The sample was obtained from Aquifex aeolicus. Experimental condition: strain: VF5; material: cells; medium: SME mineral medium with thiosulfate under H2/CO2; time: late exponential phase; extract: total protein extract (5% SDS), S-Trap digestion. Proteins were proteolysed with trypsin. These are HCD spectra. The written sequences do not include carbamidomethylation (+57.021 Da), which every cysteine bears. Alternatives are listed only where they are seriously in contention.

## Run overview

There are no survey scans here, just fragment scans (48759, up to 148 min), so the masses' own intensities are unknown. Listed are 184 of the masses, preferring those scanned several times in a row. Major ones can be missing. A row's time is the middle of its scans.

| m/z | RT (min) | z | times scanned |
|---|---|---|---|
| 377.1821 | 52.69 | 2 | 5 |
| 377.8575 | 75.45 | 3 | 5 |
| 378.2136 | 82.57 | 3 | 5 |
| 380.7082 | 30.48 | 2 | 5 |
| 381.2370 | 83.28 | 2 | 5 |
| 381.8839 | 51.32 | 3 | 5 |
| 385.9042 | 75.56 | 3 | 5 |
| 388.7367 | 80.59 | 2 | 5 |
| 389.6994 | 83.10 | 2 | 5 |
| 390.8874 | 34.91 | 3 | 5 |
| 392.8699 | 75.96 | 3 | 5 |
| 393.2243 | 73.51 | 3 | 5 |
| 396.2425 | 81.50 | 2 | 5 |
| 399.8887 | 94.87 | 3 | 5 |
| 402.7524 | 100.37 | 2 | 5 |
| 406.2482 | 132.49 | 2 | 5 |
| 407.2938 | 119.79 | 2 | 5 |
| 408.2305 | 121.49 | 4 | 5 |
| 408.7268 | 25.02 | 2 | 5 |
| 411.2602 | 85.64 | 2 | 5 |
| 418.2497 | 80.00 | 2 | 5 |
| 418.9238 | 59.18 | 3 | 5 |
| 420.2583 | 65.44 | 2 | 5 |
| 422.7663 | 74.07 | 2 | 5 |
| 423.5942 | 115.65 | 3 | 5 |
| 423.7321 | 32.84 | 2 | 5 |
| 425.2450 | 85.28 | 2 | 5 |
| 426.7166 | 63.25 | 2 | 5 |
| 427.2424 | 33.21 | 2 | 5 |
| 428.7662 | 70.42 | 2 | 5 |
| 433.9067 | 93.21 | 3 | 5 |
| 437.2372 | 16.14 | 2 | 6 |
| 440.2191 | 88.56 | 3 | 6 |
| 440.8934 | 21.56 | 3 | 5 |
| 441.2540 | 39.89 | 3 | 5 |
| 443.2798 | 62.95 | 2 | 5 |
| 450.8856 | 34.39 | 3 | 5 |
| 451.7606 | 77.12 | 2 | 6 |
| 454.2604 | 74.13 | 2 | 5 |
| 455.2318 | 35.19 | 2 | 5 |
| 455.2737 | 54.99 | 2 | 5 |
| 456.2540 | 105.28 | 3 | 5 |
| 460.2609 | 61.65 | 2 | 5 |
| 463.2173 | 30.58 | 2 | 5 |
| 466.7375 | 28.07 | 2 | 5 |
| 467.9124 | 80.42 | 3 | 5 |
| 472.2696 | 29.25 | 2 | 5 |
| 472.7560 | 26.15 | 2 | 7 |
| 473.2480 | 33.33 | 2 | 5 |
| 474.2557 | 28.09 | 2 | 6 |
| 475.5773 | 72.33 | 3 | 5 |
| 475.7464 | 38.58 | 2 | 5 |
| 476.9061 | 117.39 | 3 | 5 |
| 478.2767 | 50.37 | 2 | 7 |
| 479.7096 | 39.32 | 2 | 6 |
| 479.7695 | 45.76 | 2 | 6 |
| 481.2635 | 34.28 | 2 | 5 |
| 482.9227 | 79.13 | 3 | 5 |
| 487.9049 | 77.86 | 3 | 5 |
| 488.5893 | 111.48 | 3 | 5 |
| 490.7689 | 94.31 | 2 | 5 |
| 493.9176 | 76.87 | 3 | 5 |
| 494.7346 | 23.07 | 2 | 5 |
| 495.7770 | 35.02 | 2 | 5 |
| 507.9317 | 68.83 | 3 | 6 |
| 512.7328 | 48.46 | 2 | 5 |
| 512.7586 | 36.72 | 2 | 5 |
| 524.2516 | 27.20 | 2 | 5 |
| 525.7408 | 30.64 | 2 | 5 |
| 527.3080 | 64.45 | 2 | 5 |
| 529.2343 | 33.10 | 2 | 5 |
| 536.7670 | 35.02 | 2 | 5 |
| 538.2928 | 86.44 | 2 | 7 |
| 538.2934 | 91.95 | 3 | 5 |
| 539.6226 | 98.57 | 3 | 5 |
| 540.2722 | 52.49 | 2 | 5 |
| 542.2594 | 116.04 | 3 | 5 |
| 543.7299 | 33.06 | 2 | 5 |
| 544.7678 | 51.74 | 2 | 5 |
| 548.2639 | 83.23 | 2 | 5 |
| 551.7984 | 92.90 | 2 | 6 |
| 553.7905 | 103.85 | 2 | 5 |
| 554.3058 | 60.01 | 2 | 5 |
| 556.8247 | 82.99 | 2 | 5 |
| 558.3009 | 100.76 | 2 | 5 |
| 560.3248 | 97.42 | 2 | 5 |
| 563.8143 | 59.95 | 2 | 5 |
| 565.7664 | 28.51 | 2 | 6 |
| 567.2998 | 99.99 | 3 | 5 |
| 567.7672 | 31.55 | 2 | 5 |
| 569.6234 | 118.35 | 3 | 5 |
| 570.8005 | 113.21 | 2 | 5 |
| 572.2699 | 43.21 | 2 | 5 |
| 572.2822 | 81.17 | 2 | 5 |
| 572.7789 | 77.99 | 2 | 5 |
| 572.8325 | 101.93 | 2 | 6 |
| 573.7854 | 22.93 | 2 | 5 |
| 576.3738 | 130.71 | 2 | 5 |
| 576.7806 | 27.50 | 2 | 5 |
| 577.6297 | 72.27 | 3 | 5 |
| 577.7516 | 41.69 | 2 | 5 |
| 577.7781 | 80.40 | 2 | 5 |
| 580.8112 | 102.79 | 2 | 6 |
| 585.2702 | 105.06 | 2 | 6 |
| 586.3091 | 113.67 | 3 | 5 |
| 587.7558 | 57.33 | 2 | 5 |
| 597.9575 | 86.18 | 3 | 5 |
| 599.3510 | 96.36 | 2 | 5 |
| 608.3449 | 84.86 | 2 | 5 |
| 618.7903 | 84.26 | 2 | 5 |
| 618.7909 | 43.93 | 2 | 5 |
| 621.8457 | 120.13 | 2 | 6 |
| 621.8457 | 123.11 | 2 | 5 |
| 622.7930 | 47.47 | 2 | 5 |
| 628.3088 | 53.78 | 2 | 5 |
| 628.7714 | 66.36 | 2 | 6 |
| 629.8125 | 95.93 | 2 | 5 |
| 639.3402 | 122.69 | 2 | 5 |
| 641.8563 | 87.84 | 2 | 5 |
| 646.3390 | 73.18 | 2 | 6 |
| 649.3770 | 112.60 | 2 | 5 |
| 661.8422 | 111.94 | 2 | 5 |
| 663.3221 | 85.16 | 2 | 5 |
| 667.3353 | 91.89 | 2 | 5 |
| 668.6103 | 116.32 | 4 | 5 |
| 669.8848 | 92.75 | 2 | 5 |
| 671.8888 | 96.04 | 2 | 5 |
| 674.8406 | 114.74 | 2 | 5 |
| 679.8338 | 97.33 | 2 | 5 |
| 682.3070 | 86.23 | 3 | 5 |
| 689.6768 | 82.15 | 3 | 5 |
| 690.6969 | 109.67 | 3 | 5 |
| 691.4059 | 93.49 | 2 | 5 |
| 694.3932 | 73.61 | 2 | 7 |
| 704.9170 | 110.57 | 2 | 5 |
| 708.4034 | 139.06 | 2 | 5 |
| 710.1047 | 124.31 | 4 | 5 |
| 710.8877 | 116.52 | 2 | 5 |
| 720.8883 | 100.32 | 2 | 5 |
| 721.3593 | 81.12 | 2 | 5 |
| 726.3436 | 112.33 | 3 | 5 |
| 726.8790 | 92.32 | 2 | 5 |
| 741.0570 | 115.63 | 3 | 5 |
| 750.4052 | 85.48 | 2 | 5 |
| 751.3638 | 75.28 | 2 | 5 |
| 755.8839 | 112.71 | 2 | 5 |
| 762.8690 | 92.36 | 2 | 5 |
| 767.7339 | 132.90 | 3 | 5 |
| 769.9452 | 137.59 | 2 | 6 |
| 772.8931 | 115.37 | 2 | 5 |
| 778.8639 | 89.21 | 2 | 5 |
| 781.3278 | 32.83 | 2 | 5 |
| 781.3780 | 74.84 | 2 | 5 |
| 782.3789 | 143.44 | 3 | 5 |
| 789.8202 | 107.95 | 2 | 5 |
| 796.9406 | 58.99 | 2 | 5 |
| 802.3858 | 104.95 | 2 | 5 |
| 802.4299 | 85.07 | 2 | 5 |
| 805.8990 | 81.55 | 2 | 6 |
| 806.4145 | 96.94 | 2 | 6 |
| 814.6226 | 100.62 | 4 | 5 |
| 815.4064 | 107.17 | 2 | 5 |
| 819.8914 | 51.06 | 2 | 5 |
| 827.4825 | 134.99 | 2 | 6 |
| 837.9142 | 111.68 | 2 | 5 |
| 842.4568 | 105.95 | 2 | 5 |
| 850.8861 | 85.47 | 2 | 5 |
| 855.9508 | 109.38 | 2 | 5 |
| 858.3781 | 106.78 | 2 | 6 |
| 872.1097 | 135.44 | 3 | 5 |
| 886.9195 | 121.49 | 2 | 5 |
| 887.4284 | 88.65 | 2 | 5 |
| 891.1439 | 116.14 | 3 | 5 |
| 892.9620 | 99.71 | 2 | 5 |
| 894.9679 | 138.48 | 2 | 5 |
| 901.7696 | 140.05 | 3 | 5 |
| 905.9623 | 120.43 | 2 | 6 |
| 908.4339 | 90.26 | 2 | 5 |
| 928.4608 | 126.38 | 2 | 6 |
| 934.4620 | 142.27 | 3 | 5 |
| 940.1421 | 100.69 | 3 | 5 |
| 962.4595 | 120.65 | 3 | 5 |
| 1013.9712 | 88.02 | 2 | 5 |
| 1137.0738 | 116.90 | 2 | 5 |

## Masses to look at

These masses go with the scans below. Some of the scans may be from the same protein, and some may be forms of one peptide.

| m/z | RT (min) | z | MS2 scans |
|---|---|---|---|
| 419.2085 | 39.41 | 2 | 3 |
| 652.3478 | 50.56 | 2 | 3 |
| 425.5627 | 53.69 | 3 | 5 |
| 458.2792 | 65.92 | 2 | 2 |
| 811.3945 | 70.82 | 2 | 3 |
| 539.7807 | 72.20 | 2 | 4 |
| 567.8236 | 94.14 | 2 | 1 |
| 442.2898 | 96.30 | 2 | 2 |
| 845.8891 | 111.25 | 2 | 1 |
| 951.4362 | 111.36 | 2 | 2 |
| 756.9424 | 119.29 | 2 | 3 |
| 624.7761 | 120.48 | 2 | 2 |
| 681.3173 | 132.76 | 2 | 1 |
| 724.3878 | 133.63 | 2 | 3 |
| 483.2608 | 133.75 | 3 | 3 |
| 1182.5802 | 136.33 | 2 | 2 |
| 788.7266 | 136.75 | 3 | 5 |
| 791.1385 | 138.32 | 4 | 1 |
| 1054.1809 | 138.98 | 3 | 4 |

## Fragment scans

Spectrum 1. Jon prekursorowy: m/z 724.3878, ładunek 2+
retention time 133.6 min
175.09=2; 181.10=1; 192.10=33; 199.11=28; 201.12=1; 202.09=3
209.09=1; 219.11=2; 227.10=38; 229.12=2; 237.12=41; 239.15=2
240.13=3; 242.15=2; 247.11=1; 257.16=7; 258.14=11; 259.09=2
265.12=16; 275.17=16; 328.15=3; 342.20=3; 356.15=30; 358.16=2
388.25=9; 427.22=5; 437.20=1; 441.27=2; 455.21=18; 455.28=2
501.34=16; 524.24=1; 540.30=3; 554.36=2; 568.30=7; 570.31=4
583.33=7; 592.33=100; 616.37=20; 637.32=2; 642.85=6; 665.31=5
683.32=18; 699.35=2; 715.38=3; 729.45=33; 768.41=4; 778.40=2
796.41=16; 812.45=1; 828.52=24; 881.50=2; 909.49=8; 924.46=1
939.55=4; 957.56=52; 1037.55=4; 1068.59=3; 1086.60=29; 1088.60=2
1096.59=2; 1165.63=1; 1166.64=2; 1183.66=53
Top candidate: YTPEEVLDLIQK - 99%
Source protein: Glutamine synthetase (glnA, O66514)
Peaks accounted for: 181.10 (int TP-H2O), 199.11 (int TP), 201.12 (int EV-CO), 209.09 (int PE-H2O), 227.10 (int PE), 229.12 (int EV), 237.12 (a2), 242.15 (int IQ), 247.11 (b2-H2O), 257.16 (y2-H2O), 258.14 (y2-NH3), 259.09 (int EE), 265.12 (b2), 275.17 (y2), 328.15 (int TPE), 342.20 (int EVL), 356.15 (int PEE), 358.16 (int EEV), 388.25 (y3), 441.27 (int VLDL), 455.21 (int PEEV), 455.28 (int LDLI), 501.34 (y4), 568.30 (int PEEVL), 583.33 (y10-H2O^2), 592.33 (y10^2), 616.37 (y5), 642.85 (y11^2), 715.38 (prec-H2O^2), 729.45 (y6), 828.52 (y7), 939.55 (y8-H2O), 957.56 (y8), 1068.59 (y9-H2O), 1086.60 (y9), 1166.64 (y10-NH3), 1183.66 (y10)

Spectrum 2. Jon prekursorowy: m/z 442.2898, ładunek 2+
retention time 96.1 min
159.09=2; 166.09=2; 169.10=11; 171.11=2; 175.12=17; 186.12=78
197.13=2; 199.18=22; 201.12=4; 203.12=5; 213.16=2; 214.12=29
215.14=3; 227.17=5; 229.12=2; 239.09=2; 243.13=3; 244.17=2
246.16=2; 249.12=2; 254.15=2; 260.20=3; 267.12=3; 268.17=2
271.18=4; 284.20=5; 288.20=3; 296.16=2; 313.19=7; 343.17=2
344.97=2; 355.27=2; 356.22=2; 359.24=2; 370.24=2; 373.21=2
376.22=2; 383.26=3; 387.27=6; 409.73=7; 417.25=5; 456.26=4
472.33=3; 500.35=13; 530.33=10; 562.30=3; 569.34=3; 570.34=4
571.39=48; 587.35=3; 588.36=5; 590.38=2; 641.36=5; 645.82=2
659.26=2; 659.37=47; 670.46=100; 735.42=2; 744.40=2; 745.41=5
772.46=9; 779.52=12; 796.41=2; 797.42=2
Top candidate: NVVALVLR - 99%
Source protein: Proteinase IV (sppA, O67855)
Peaks accounted for: 171.11 (int VA), 175.12 (y1), 186.12 (a2), 213.16 (int LV), 214.12 (b2), 271.18 (y2-NH3), 284.20 (int VAL), 288.20 (y2), 296.16 (b3-NH3), 313.19 (b3), 370.24 (y3-NH3), 383.26 (int VVAL), 387.27 (y3), 500.35 (y4), 571.39 (y5), 670.46 (y6)

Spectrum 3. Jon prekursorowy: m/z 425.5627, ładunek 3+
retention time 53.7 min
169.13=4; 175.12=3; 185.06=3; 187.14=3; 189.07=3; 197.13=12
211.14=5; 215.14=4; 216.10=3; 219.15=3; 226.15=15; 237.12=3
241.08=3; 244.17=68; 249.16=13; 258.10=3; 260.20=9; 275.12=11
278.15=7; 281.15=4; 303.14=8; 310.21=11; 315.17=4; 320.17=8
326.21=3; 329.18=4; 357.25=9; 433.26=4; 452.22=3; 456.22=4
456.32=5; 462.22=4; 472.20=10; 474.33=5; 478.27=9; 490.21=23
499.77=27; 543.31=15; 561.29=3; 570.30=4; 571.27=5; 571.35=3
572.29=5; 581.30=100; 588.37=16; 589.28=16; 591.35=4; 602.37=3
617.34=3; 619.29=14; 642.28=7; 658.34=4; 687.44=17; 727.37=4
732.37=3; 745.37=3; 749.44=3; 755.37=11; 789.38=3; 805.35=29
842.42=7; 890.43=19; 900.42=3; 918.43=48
Top candidate: none found

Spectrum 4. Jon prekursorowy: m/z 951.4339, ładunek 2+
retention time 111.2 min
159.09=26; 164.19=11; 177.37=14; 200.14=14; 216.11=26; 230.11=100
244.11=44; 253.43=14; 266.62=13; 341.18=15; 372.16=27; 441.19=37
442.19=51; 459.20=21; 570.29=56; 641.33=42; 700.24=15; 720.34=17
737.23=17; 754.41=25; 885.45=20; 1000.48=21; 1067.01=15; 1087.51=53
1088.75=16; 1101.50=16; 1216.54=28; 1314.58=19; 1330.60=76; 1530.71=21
Top candidate: GWQSINESDMLAKPDPN - 99%
Source protein: Glutamine synthetase (glnA, O66514)
Peaks accounted for: 159.09 (immonium W), 200.14 (int AK), 216.11 (a2), 230.11 (y2), 244.11 (b2), 341.18 (int KPD), 372.16 (b3), 441.19 (b4-H2O), 442.19 (y4), 459.20 (b4), 570.29 (y5), 641.33 (y6), 754.41 (y7), 885.45 (y8), 1000.48 (y9), 1087.51 (y10), 1216.54 (y11), 1314.58 (b12-H2O), 1330.60 (y12), 1530.71 (y14)

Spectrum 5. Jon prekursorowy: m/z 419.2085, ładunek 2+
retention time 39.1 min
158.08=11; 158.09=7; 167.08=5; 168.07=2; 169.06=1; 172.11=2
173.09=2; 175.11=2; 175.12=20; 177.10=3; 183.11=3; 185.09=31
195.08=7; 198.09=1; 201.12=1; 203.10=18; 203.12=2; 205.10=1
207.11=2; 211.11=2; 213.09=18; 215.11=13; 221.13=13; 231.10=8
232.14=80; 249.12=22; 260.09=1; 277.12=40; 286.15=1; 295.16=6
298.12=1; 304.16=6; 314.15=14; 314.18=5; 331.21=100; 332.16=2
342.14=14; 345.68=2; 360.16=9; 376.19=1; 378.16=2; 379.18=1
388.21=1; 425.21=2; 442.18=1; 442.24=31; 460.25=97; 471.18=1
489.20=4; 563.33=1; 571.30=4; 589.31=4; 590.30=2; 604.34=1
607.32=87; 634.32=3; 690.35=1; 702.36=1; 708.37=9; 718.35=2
Top candidate: ETFEVGR - 99%
Source protein: Glutamine synthetase (glnA, O66514)
Peaks accounted for: 158.09 (y1-NH3), 175.12 (y1), 203.10 (a2), 213.09 (b2-H2O), 215.11 (y2-NH3), 221.13 (int TF-CO), 231.10 (b2), 232.14 (y2), 249.12 (int TF), 277.12 (int FE), 295.16 (y5-H2O^2), 304.16 (y5^2), 314.18 (y3-NH3), 331.21 (y3), 345.68 (y6-H2O^2), 360.16 (b3-H2O), 376.19 (int FEV), 378.16 (b3), 442.24 (y4-H2O), 460.25 (y4), 489.20 (b4-H2O), 589.31 (y5-H2O), 607.32 (y5), 690.35 (y6-H2O), 708.37 (y6)

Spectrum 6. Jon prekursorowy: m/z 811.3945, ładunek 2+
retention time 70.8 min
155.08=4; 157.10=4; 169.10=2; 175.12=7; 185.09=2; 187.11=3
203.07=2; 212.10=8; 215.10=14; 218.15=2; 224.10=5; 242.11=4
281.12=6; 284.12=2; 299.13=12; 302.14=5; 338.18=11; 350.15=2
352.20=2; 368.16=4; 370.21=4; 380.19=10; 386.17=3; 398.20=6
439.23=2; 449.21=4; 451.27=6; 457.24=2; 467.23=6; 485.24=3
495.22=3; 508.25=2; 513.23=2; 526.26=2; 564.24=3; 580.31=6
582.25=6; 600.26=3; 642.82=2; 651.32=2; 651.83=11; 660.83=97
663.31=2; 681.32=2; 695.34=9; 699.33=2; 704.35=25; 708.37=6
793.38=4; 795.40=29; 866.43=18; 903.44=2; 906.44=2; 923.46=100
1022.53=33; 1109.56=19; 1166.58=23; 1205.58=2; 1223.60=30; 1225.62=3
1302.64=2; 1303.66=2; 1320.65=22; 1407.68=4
Top candidate: VDSPGGSVGASQEIYR - 99%
Source protein: Proteinase IV (sppA, O67855)
Peaks accounted for: 155.08 (int PG), 157.10 (int VG), 175.12 (y1), 185.09 (int SP), 187.11 (a2), 203.07 (int DS), 212.10 (int PGG), 215.10 (b2), 224.10 (int SPG-H2O), 242.11 (int SPG), 284.12 (b3-H2O), 299.13 (int SPGG), 302.14 (b3), 338.18 (y2), 398.20 (int PGGSV), 451.27 (y3), 485.24 (a6), 495.22 (b6-H2O), 513.23 (b6), 580.31 (y4), 582.25 (b7-H2O), 600.26 (b7), 651.83 (y13-H2O^2), 660.83 (y13^2), 681.32 (b8-H2O), 695.34 (y14-H2O^2), 699.33 (b8), 704.35 (y14^2), 708.37 (y5), 795.40 (y6), 866.43 (y7), 923.46 (y8), 1022.53 (y9), 1109.56 (y10), 1166.58 (y11), 1205.58 (y12-H2O), 1223.60 (y12), 1302.64 (y13-H2O), 1320.65 (y13), 1407.68 (y14)

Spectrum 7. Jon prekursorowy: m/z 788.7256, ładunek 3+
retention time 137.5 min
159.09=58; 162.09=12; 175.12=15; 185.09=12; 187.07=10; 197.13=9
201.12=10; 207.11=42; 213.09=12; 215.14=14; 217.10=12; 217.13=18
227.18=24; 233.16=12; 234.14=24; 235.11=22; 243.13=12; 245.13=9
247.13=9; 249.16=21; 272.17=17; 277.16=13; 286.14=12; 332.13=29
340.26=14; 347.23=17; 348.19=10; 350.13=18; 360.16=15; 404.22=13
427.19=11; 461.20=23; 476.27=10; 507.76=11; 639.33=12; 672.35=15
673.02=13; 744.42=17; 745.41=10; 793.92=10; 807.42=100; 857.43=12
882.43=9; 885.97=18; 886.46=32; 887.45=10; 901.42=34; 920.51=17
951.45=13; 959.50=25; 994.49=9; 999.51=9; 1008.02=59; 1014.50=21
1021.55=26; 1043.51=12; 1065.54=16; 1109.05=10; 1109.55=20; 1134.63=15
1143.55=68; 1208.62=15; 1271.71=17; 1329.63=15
Top candidate: FSDPFGQWQHLTIPAYEISK - 99%
Source protein: Glutamine synthetase (glnA, O66514)
Peaks accounted for: 159.09 (immonium W), 185.09 (int DP-CO), 197.13 (int LT-H2O), 201.12 (int IS), 207.11 (a2), 213.09 (int DP), 215.14 (int LT), 217.10 (b2-H2O), 217.13 (int PF-CO), 234.14 (y2), 235.11 (b2), 243.13 (int EI), 245.13 (int PF), 332.13 (b3-H2O), 347.23 (y3), 350.13 (b3), 360.16 (int DPF), 404.22 (y7^2), 461.20 (int PAYE), 476.27 (y4), 639.33 (y5), 672.35 (y17^3), 807.42 (y7), 885.97 (y15^2), 886.46 (y15^2 iso1), 920.51 (y8), 959.50 (y16^2), 999.51 (y17-NH3^2), 1008.02 (y17^2), 1021.55 (y9), 1065.54 (y18^2), 1109.05 (y19^2), 1109.55 (y19^2 iso1), 1134.63 (y10)

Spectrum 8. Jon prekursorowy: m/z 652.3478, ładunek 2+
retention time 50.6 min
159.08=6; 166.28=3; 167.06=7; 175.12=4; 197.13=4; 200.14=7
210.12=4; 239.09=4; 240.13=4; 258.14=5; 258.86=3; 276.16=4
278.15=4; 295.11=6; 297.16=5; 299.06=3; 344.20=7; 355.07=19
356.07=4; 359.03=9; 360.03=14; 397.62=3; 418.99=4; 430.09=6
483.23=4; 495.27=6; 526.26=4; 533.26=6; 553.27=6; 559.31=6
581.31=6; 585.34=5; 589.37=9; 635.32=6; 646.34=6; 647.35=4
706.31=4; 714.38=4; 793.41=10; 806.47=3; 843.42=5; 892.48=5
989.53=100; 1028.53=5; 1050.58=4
Top candidate: DAKPVFIQEEK - 99%
Source protein: Proteinase IV (sppA, O67855)
Peaks accounted for: 159.08 (a2), 197.13 (int PV), 200.14 (int AK), 258.14 (y2-H2O), 276.16 (y2), 297.16 (b3-H2O), 344.20 (int PVF), 495.27 (y8^2), 533.26 (y4), 559.31 (y9^2), 585.34 (int PVFIQ), 646.34 (y5), 714.38 (int PVFIQE), 793.41 (y6), 892.48 (y7), 989.53 (y8), 1028.53 (b9)

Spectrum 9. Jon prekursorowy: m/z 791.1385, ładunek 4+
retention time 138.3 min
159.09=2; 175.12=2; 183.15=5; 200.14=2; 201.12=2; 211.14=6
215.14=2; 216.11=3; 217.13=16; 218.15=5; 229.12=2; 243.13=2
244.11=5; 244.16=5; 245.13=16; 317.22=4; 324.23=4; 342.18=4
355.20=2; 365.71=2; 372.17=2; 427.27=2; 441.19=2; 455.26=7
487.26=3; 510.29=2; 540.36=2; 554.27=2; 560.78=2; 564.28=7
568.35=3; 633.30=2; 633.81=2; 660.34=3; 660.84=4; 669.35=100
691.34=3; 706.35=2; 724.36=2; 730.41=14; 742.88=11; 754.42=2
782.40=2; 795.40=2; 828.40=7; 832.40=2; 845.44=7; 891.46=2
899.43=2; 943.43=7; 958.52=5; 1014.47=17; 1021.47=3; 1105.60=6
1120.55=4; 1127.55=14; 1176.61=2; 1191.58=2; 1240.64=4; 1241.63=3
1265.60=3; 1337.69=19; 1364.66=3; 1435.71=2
Top candidate: GWQSINESDMLAKPDPNTAFIDPFIEPK via the M+1 peak - 90%
Source protein: Glutamine synthetase (glnA, O66514)
Peaks accounted for: 159.09 (immonium W), 216.11 (a2), 244.11 (b2), 244.16 (y2), 355.20 (y3-H2O), 365.71 (y6^2), 372.17 (b3), 441.19 (b4-H2O), 554.27 (b5-H2O), 730.41 (y6), 845.44 (y7), 958.52 (y8), 1105.60 (y9)

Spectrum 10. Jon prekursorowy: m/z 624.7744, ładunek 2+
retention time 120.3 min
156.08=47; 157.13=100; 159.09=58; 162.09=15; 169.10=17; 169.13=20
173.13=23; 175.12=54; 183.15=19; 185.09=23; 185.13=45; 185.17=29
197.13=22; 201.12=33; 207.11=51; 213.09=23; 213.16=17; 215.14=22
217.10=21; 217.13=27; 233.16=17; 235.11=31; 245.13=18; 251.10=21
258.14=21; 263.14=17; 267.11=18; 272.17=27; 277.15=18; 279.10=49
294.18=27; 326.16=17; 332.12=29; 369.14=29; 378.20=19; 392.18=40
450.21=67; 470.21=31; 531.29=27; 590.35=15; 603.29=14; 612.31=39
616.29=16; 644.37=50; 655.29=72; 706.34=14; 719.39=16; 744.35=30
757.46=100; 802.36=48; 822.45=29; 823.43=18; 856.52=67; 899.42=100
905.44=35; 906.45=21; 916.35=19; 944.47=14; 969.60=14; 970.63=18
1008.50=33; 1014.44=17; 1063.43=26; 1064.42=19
Top candidate: FSDPFGQWQH - 99%
Source protein: Glutamine synthetase (glnA, O66514)
Peaks accounted for: 156.08 (y1), 159.09 (immonium W), 207.11 (a2), 217.10 (b2-H2O), 235.11 (b2), 267.11 (y2-NH3), 332.12 (b3-H2O), 450.21 (y7^2), 470.21 (y3), 655.29 (y5), 744.35 (int PFGQWQ), 802.36 (y6), 899.42 (y7), 1014.44 (y8)

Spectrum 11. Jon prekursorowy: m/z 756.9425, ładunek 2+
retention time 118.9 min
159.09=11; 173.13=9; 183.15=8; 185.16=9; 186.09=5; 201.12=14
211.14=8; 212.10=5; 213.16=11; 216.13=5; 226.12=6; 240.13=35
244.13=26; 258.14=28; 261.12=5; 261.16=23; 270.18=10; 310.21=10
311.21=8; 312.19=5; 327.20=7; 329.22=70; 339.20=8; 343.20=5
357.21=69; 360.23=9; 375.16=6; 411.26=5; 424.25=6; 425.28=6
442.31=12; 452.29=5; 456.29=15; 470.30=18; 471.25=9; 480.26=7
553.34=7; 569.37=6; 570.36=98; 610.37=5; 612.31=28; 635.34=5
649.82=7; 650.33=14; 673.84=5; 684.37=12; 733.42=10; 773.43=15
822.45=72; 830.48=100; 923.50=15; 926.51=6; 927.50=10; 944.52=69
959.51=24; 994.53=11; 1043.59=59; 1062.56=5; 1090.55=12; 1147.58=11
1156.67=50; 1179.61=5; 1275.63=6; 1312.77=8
Top candidate: LSGVIVNPYPLVNK - 99%
Source protein: Proteinase IV (sppA, O67855)
Peaks accounted for: 173.13 (a2), 183.15 (int PL-CO), 185.16 (int VI-CO), 201.12 (b2), 211.14 (int PL), 212.10 (int NP), 213.16 (int VI), 240.13 (b3-H2O), 244.13 (y2-NH3), 258.14 (b3), 261.12 (int PY), 261.16 (y2), 270.18 (int GVI), 310.21 (int PLV), 327.20 (int IVN), 329.22 (a4), 339.20 (b4-H2O), 343.20 (y3-NH3), 357.21 (b4), 360.23 (y3), 375.16 (int NPY), 424.25 (int IVNP), 442.31 (a5), 452.29 (b5-H2O), 470.30 (b5), 569.37 (b6), 570.36 (y5), 684.37 (int PYPLVN), 733.42 (y6), 830.48 (y7), 927.50 (y8-NH3), 944.52 (y8), 1043.59 (y9), 1156.67 (y10), 1312.77 (y12)

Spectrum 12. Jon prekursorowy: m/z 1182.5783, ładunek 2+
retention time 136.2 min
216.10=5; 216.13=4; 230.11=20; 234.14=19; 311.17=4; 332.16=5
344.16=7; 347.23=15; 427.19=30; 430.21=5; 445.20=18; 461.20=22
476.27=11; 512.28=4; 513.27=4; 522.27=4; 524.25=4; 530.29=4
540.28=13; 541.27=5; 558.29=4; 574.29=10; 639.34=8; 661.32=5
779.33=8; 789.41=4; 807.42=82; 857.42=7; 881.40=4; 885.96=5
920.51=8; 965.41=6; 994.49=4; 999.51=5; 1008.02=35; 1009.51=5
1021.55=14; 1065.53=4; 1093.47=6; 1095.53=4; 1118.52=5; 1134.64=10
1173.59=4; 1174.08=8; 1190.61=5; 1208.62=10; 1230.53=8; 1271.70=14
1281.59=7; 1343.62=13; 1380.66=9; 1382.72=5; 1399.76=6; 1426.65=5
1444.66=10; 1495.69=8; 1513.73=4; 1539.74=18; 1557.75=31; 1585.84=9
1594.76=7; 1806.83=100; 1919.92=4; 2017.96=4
Same neutral mass as scan 7, in a different charge state. Recurring here: scan 7's y5, y7, y8, y9, y10, y15^2, y17^2 and y18^2.
Top candidate: FSDPFGQWQHLTIPAYEISK - 90%
Source protein: Glutamine synthetase (glnA, O66514)
Peaks accounted for: 216.13 (y2-H2O), 234.14 (y2), 332.16 (int PAY), 347.23 (y3), 430.21 (int PFGQ), 461.20 (int PAYE), 476.27 (y4), 574.29 (int PAYEI), 639.34 (y5), 661.32 (int PAYEIS), 789.41 (y7-H2O), 807.42 (y7), 885.96 (y15^2), 920.51 (y8), 965.41 (b8), 999.51 (y17-NH3^2), 1008.02 (y17^2), 1021.55 (y9), 1065.53 (y18^2), 1093.47 (b9), 1134.64 (y10), 1173.59 (prec-H2O^2), 1174.08 (prec-NH3^2), 1230.53 (b10), 1271.70 (y11), 1343.62 (b11), 1382.72 (y12-NH3), 1399.76 (y12), 1426.65 (b12-H2O), 1444.66 (b12), 1539.74 (b13-H2O), 1557.75 (b13), 1585.84 (y13)

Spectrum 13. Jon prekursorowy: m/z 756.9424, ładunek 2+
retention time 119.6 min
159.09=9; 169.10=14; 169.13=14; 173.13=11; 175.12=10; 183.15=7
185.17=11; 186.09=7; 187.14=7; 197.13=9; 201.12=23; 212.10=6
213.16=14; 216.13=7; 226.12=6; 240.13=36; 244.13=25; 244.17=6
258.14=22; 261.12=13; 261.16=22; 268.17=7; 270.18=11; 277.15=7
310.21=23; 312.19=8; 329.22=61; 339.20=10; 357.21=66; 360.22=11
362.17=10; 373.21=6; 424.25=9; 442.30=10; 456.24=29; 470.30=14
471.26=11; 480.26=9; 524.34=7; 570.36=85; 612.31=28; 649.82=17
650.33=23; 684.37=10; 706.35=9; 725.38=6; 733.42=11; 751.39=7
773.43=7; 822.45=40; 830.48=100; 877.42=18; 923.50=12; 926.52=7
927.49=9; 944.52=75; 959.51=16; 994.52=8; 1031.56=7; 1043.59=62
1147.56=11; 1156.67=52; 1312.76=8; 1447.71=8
The same precursor as scan 11. Recurring here: that scan's y3, y5, y6, y7, y8, y9, y10 and y12.
Top candidate: LSGVIVNPYPLVNK - 99%
Source protein: Proteinase IV (sppA, O67855)
Peaks accounted for: 173.13 (a2), 185.17 (int VI-CO), 201.12 (b2), 212.10 (int NP), 213.16 (int VI), 240.13 (b3-H2O), 244.13 (y2-NH3), 258.14 (b3), 261.12 (int PY), 261.16 (y2), 270.18 (int GVI), 310.21 (int PLV), 329.22 (a4), 339.20 (b4-H2O), 357.21 (b4), 360.22 (y3), 424.25 (int IVNP), 442.30 (a5), 470.30 (b5), 471.26 (int PYPL), 570.36 (y5), 684.37 (int PYPLVN), 733.42 (y6), 830.48 (y7), 927.49 (y8-NH3), 944.52 (y8), 1043.59 (y9), 1156.67 (y10), 1312.76 (y12)

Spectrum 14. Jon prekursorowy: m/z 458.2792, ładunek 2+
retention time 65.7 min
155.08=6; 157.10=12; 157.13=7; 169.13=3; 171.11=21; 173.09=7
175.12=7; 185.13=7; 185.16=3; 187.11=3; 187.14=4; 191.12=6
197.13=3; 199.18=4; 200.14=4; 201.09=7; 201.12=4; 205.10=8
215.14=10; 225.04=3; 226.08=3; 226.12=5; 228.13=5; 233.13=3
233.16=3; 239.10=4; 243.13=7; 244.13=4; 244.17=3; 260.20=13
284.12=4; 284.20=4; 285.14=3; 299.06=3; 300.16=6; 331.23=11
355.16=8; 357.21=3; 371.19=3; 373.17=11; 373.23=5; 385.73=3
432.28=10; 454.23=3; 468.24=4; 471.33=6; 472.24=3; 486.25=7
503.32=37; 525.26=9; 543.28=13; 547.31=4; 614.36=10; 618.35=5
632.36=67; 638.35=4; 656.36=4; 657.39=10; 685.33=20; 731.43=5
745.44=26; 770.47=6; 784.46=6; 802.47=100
Top candidate: LGIEATAIK - 99%
Source protein: Proteinase IV (sppA, O67855)
Peaks accounted for: 155.08 (int AT-H2O), 157.13 (int AI-CO), 171.11 (b2), 173.09 (int AT), 185.13 (int AI), 201.09 (int EA), 215.14 (int IE-CO), 226.12 (int ATA-H2O), 243.13 (int IE), 244.13 (int ATA), 260.20 (y2), 284.20 (b3), 300.16 (int GIE), 331.23 (y3), 357.21 (int ATAI), 371.19 (int GIEA), 373.17 (int EATA), 373.23 (y7^2), 432.28 (y4), 503.32 (y5), 632.36 (y6), 638.35 (b7-H2O), 656.36 (b7), 745.44 (y7), 784.46 (y8-H2O), 802.47 (y8)

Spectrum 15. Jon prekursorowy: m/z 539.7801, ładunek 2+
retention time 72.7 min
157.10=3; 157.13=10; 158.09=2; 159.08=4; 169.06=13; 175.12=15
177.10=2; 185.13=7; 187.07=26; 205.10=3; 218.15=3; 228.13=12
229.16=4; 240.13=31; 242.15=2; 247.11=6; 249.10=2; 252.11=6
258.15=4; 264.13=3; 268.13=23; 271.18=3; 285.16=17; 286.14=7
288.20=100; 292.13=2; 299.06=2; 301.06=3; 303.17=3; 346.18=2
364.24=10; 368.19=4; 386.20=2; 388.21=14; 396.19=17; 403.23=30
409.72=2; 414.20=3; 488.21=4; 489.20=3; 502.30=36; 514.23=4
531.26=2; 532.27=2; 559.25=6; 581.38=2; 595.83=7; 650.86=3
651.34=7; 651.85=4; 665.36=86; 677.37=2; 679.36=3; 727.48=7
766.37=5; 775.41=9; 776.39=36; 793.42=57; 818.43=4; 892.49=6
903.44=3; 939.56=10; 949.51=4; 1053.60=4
Top candidate: EGVQYVDLR - 99%
Source protein: Glutamine synthetase (glnA, O66514)
Peaks accounted for: 157.10 (int GV), 158.09 (y1-NH3), 159.08 (a2), 169.06 (b2-H2O), 175.12 (y1), 187.07 (b2), 228.13 (int VQ), 258.15 (a3), 264.13 (int QY-CO), 268.13 (b3-H2O), 271.18 (y2-NH3), 285.16 (int GVQ), 286.14 (b3), 288.20 (y2), 292.13 (int QY), 386.20 (y3-NH3), 388.21 (y6-H2O^2), 396.19 (b4-H2O), 403.23 (y3), 414.20 (b4), 502.30 (y4), 531.26 (prec-NH3^2), 559.25 (b5-H2O), 665.36 (y5), 775.41 (y6-H2O), 776.39 (y6-NH3), 793.42 (y6), 892.49 (y7), 949.51 (y8)

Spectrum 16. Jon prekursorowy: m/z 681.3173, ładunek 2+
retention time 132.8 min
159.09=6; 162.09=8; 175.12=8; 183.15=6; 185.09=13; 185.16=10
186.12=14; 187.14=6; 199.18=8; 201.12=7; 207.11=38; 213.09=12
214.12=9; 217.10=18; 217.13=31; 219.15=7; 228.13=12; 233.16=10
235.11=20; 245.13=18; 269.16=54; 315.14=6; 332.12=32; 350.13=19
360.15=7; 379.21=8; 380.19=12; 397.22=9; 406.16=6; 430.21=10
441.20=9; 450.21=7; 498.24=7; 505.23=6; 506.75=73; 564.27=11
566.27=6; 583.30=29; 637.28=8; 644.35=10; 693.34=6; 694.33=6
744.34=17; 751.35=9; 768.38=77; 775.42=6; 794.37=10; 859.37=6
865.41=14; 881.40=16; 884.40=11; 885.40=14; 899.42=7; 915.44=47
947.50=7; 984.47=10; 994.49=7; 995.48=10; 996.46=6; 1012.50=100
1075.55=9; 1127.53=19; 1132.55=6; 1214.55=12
Against scan 10, the neutral mass is about 113.09 Da heavier. Shared peaks include scan 10's b2. Moved by the same mass: that scan's y1 to 269.16 (y2 here), y3 to 583.30 (y4 here), y5 to 768.38 (y6 here), y6 to 915.44 (y7 here), y7 to 1012.50 (y8 here).
Top candidate: FSDPFGQWQHL - 99%
Source protein: Glutamine synthetase (glnA, O66514)
Peaks accounted for: 159.09 (immonium W), 185.09 (int DP-CO), 207.11 (a2), 213.09 (int DP), 217.10 (b2-H2O), 217.13 (int PF-CO), 235.11 (b2), 245.13 (int PF), 269.16 (y2), 315.14 (int QW), 332.12 (b3-H2O), 350.13 (b3), 360.15 (int DPF), 379.21 (y3-H2O), 380.19 (y3-NH3), 397.22 (y3), 430.21 (int PFGQ), 498.24 (y8-NH3^2), 506.75 (y8^2), 564.27 (y9^2), 566.27 (y4-NH3), 583.30 (y4), 694.33 (y5-NH3), 744.34 (int PFGQWQ), 751.35 (y6-NH3), 768.38 (y6), 915.44 (y7), 995.48 (y8-NH3), 1012.50 (y8), 1127.53 (y9), 1214.55 (y10)

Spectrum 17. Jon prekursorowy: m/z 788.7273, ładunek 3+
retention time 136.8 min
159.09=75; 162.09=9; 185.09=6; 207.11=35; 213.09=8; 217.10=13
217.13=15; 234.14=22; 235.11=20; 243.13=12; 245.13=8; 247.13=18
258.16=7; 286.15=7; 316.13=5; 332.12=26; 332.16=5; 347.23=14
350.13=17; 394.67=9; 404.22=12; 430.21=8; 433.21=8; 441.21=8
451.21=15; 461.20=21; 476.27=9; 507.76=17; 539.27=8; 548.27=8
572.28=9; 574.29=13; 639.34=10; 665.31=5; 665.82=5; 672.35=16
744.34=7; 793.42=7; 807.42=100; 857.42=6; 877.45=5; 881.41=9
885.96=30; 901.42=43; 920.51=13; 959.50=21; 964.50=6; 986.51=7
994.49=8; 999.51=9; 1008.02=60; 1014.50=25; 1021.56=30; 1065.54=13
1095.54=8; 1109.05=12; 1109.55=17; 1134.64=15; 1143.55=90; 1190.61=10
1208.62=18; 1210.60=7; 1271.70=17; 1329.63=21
Same precursor as scan 7. The peaks in common include scan 7's y9, y10, y15^2, y16^2, y17^2, y17^3, y18^2 and y19^2.
Top candidate: FSDPFGQWQHLTIPAYEISK - 99%
Source protein: Glutamine synthetase (glnA, O66514)
Peaks accounted for: 159.09 (immonium W), 185.09 (int DP-CO), 207.11 (a2), 213.09 (int DP), 217.10 (b2-H2O), 217.13 (int PF-CO), 234.14 (y2), 235.11 (b2), 243.13 (int EI), 245.13 (int PF), 332.12 (b3-H2O), 332.16 (int PAY), 347.23 (y3), 350.13 (b3), 404.22 (y7^2), 430.21 (int PFGQ), 461.20 (int PAYE), 476.27 (y4), 574.29 (int PAYEI), 639.34 (y5), 672.35 (y17^3), 744.34 (int PFGQWQ), 793.42 (y13^2), 807.42 (y7), 877.45 (y15-NH3^2), 885.96 (y15^2), 920.51 (y8), 959.50 (y16^2), 999.51 (y17-NH3^2), 1008.02 (y17^2), 1021.56 (y9), 1065.54 (y18^2), 1109.05 (y19^2), 1109.55 (y19^2 iso1), 1134.64 (y10), 1271.70 (y11)

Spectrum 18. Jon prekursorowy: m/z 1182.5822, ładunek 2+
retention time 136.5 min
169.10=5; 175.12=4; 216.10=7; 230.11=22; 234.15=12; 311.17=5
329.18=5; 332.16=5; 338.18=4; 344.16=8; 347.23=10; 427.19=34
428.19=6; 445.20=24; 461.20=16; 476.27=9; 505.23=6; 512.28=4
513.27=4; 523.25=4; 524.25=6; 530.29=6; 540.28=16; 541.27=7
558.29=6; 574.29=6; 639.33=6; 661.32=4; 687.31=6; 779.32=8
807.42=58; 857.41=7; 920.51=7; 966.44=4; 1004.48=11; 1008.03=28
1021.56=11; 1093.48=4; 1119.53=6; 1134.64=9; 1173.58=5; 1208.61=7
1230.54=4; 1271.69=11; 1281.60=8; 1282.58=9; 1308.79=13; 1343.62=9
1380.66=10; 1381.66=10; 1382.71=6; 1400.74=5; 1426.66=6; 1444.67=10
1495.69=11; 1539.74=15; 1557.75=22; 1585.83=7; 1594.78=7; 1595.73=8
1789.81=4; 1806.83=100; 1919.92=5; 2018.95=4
The same neutral mass as scan 7, at another charge. Recurring here: scan 7's y3, y4, y5, y7, y8, y9, y10 and y17^2.
Top candidate: FSDPFGQWQHLTIPAYEISK - 99%
Source protein: Glutamine synthetase (glnA, O66514)
Peaks accounted for: 234.15 (y2), 332.16 (int PAY), 347.23 (y3), 461.20 (int PAYE), 476.27 (y4), 574.29 (int PAYEI), 639.33 (y5), 661.32 (int PAYEIS), 807.42 (y7), 920.51 (y8), 1008.03 (y17^2), 1021.56 (y9), 1093.48 (b9), 1134.64 (y10), 1173.58 (prec-H2O^2), 1230.54 (b10), 1271.69 (y11), 1343.62 (b11), 1426.66 (b12-H2O), 1444.67 (b12), 1539.74 (b13-H2O), 1557.75 (b13), 1585.83 (y13)
Apparently also in the isolation window: TQNTIPDVDVYNFGLYGEYR/2 at m/z 1182.56, with 175.12 (y1), 230.11 (b2), 338.18 (y2), 344.16 (b3), 445.20 (b4), 524.25 (y4), 558.29 (b5), 687.31 (y5), 857.41 (y7), 1004.48 (y8), 1380.66 (y11), 1495.69 (y12), 1806.83 (y15), 1919.92 (y16)

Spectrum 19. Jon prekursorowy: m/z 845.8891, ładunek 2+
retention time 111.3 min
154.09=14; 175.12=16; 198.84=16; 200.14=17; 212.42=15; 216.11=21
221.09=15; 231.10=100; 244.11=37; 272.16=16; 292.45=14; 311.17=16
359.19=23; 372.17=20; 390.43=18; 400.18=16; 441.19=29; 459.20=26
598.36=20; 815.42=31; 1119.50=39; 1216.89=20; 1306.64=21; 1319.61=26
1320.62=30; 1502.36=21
Against scan 4, this peptide measures about 211.09 Da lighter. Shared peaks include scan 4's b2, b3 and b4. Moved by the same mass: that scan's y4 to 231.10 (y2 here), y5 to 359.19 (y3 here), y12 to 1119.50 (y10 here), y14 to 1319.61 (y12 here).
Top candidate: GWQSINESDMLAKPD - 90%
Source protein: Glutamine synthetase (glnA, O66514)
Peaks accounted for: 200.14 (int AK), 216.11 (a2), 231.10 (y2), 244.11 (b2), 359.19 (y3), 372.17 (b3), 441.19 (b4-H2O), 459.20 (b4), 1119.50 (y10), 1319.61 (y12), 1320.62 (y12 iso1)

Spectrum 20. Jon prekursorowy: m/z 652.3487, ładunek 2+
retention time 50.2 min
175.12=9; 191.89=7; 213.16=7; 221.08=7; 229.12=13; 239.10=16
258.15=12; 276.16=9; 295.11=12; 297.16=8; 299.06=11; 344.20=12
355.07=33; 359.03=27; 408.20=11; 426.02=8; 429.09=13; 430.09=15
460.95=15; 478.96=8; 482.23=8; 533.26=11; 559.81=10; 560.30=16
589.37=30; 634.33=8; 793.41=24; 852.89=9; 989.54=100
Same precursor as scan 8 and at about the same time. The peaks in common include scan 8's y2, y4, y6 and y8.
Top candidate: DAKPVFIQEEK - 90%
Source protein: Proteinase IV (sppA, O67855)
Peaks accounted for: 258.15 (y2-H2O), 276.16 (y2), 297.16 (b3-H2O), 344.20 (int PVF), 533.26 (y4), 793.41 (y6), 989.54 (y8)

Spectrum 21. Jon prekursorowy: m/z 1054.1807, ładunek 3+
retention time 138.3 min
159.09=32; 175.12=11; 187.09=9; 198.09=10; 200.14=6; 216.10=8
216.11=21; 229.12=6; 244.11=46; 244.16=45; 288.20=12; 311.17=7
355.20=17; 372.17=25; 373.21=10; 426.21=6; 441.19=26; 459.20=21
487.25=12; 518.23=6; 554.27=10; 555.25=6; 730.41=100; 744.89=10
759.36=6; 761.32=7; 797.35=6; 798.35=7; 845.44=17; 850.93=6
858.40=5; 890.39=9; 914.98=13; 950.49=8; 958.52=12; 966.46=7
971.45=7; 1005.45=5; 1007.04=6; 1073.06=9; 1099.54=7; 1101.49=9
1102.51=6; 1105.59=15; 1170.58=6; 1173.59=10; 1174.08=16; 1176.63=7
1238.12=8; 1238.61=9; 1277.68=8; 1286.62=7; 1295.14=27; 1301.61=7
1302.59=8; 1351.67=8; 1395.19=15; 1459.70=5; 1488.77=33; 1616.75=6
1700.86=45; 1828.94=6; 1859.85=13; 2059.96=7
Compared with scan 4, the neutral mass is about 1258.67 Da heavier. Recurring here: scan 4's b2, b3 and b4. Moved by the same mass: that scan's y2 to 1488.77 (y13 here), y4 to 1700.86 (y15 here), y5 to 1828.94 (y16 here).
Top candidate: GWQSINESDMLAKPDPNTAFIDPFIEPK - 99%
Source protein: Glutamine synthetase (glnA, O66514)
Peaks accounted for: 159.09 (immonium W), 198.09 (int QS-H2O), 200.14 (int AK), 216.10 (int QS), 216.11 (a2), 229.12 (int ID), 244.11 (b2), 244.16 (y2), 355.20 (y3-H2O), 372.17 (b3), 373.21 (y3), 441.19 (b4-H2O), 459.20 (b4), 487.25 (int PFIE), 554.27 (b5-H2O), 555.25 (b5-NH3), 730.41 (y6), 744.89 (y13^2), 797.35 (b7-H2O), 798.35 (b7-NH3), 845.44 (y7), 850.93 (y15^2), 914.98 (y16^2), 950.49 (y17^2), 958.52 (y8), 1007.04 (y18^2), 1105.59 (y9), 1173.59 (y21^2), 1174.08 (y21^2 iso1), 1176.63 (y10), 1277.68 (y11), 1286.62 (y23-NH3^2), 1295.14 (y23^2), 1351.67 (y24^2), 1395.19 (y25^2), 1488.77 (y13), 1700.86 (y15), 1828.94 (y16)

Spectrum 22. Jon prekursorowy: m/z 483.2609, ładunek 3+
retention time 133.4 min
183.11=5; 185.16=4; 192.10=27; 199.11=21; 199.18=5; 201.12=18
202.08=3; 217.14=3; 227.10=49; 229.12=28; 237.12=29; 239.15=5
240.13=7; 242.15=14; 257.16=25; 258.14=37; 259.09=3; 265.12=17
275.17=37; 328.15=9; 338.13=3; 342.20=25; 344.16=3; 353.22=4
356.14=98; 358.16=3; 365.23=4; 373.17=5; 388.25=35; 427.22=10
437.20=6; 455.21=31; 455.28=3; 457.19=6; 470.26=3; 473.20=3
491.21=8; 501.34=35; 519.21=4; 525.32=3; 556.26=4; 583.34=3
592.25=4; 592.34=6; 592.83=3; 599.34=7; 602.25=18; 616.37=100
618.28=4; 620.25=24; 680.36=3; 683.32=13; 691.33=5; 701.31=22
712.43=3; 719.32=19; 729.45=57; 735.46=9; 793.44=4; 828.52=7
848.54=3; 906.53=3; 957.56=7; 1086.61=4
The same neutral mass as scan 1, in a different charge state and at about the same time. Shared peaks include scan 1's y2, y3, y4, y5, y6, y7, y8 and y9.
Top candidate: YTPEEVLDLIQK - 99%
Source protein: Glutamine synthetase (glnA, O66514)
Peaks accounted for: 199.11 (int TP), 201.12 (int EV-CO), 227.10 (int PE), 229.12 (int EV), 237.12 (a2), 242.15 (int IQ), 257.16 (y2-H2O), 258.14 (y2-NH3), 259.09 (int EE), 265.12 (b2), 275.17 (y2), 328.15 (int TPE), 338.13 (int PEE-H2O), 342.20 (int EVL), 344.16 (b3-H2O), 356.14 (int PEE), 365.23 (y6^2), 388.25 (y3), 455.21 (int PEEV), 470.26 (int DLIQ), 473.20 (b4-H2O), 491.21 (b4), 501.34 (y4), 599.34 (y5-NH3), 602.25 (b5-H2O), 616.37 (y5), 620.25 (b5), 683.32 (int PEEVLD), 691.33 (a6), 701.31 (b6-H2O), 712.43 (y6-NH3), 719.32 (b6), 729.45 (y6), 828.52 (y7), 957.56 (y8), 1086.61 (y9)

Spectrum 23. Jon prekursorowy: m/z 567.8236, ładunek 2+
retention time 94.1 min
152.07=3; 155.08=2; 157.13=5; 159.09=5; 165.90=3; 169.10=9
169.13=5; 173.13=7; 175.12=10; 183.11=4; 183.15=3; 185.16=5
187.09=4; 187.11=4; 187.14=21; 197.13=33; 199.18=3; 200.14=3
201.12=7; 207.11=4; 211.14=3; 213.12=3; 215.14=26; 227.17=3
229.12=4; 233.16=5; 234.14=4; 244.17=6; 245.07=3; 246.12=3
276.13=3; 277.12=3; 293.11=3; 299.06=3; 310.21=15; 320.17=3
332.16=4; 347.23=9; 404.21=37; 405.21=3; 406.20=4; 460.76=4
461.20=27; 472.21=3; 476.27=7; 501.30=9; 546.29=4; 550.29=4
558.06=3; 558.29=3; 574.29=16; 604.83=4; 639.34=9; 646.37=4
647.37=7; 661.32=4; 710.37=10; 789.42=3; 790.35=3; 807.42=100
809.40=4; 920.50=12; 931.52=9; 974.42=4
Relative to scan 12, this peptide measures about 1229.51 Da lighter. Shared peaks include scan 12's y2, y3, y4, y5, y7 and y8.
Top candidate: LTIPAYEISK - 99%
Source protein: Glutamine synthetase (glnA, O66514)
Peaks accounted for: 169.10 (int PA), 173.13 (int IS-CO), 183.11 (int IS-H2O), 183.15 (int IP-CO), 187.14 (a2), 197.13 (b2-H2O), 201.12 (int IS), 211.14 (int IP), 215.14 (b2), 234.14 (y2), 293.11 (int YE), 310.21 (b3-H2O), 320.17 (y5^2), 332.16 (int PAY), 347.23 (y3), 404.21 (y7^2), 460.76 (y8^2), 461.20 (int PAYE), 476.27 (y4), 574.29 (int PAYEI), 639.34 (y5), 710.37 (y6), 789.42 (y7-H2O), 807.42 (y7), 920.50 (y8)

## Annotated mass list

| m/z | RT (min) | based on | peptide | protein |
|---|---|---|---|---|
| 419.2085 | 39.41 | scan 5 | ETFEVGR | glnA |
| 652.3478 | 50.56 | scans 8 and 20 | DAKPVFIQEEK | sppA |
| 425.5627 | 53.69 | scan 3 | no label | - |
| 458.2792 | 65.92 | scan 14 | LGIEATAIK | sppA |
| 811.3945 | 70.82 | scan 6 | VDSPGGSVGASQEIYR | sppA |
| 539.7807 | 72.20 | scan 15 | EGVQYVDLR | glnA |
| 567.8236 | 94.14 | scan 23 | LTIPAYEISK | glnA |
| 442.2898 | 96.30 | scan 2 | NVVALVLR | sppA |
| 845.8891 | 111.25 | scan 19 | GWQSINESDMLAKPD | glnA |
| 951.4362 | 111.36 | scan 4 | GWQSINESDMLAKPDPN | glnA |
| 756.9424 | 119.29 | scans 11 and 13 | LSGVIVNPYPLVNK | sppA |
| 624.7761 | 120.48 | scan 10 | FSDPFGQWQH | glnA |
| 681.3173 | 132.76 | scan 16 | FSDPFGQWQHL | glnA |
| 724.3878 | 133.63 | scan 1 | YTPEEVLDLIQK | glnA |
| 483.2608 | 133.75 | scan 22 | YTPEEVLDLIQK | glnA |
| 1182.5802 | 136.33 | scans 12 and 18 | FSDPFGQWQHLTIPAYEISK | glnA |
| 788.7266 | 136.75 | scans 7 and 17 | FSDPFGQWQHLTIPAYEISK | glnA |
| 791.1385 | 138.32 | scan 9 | GWQSINESDMLAKPDPNTAFIDPFIEPK via the M+1 peak | glnA |
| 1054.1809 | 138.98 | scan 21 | GWQSINESDMLAKPDPNTAFIDPFIEPK | glnA |

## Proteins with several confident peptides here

- Scans 1, 4, 5, 7, 9, 10, 12, 15, 16, 17, 18, 19, 21, 22 and 23: 10 peptides of Glutamine synthetase (glnA, O66514). These scans cover residues 4-51 and 60-87 of its 469 residues.
- Scans 2, 6, 8, 11, 13, 14 and 20: 5 peptides of Proteinase IV (sppA, O67855). These scans cover residues 39-52, 61-84, 145-153 and 244-254 of its 283 residues.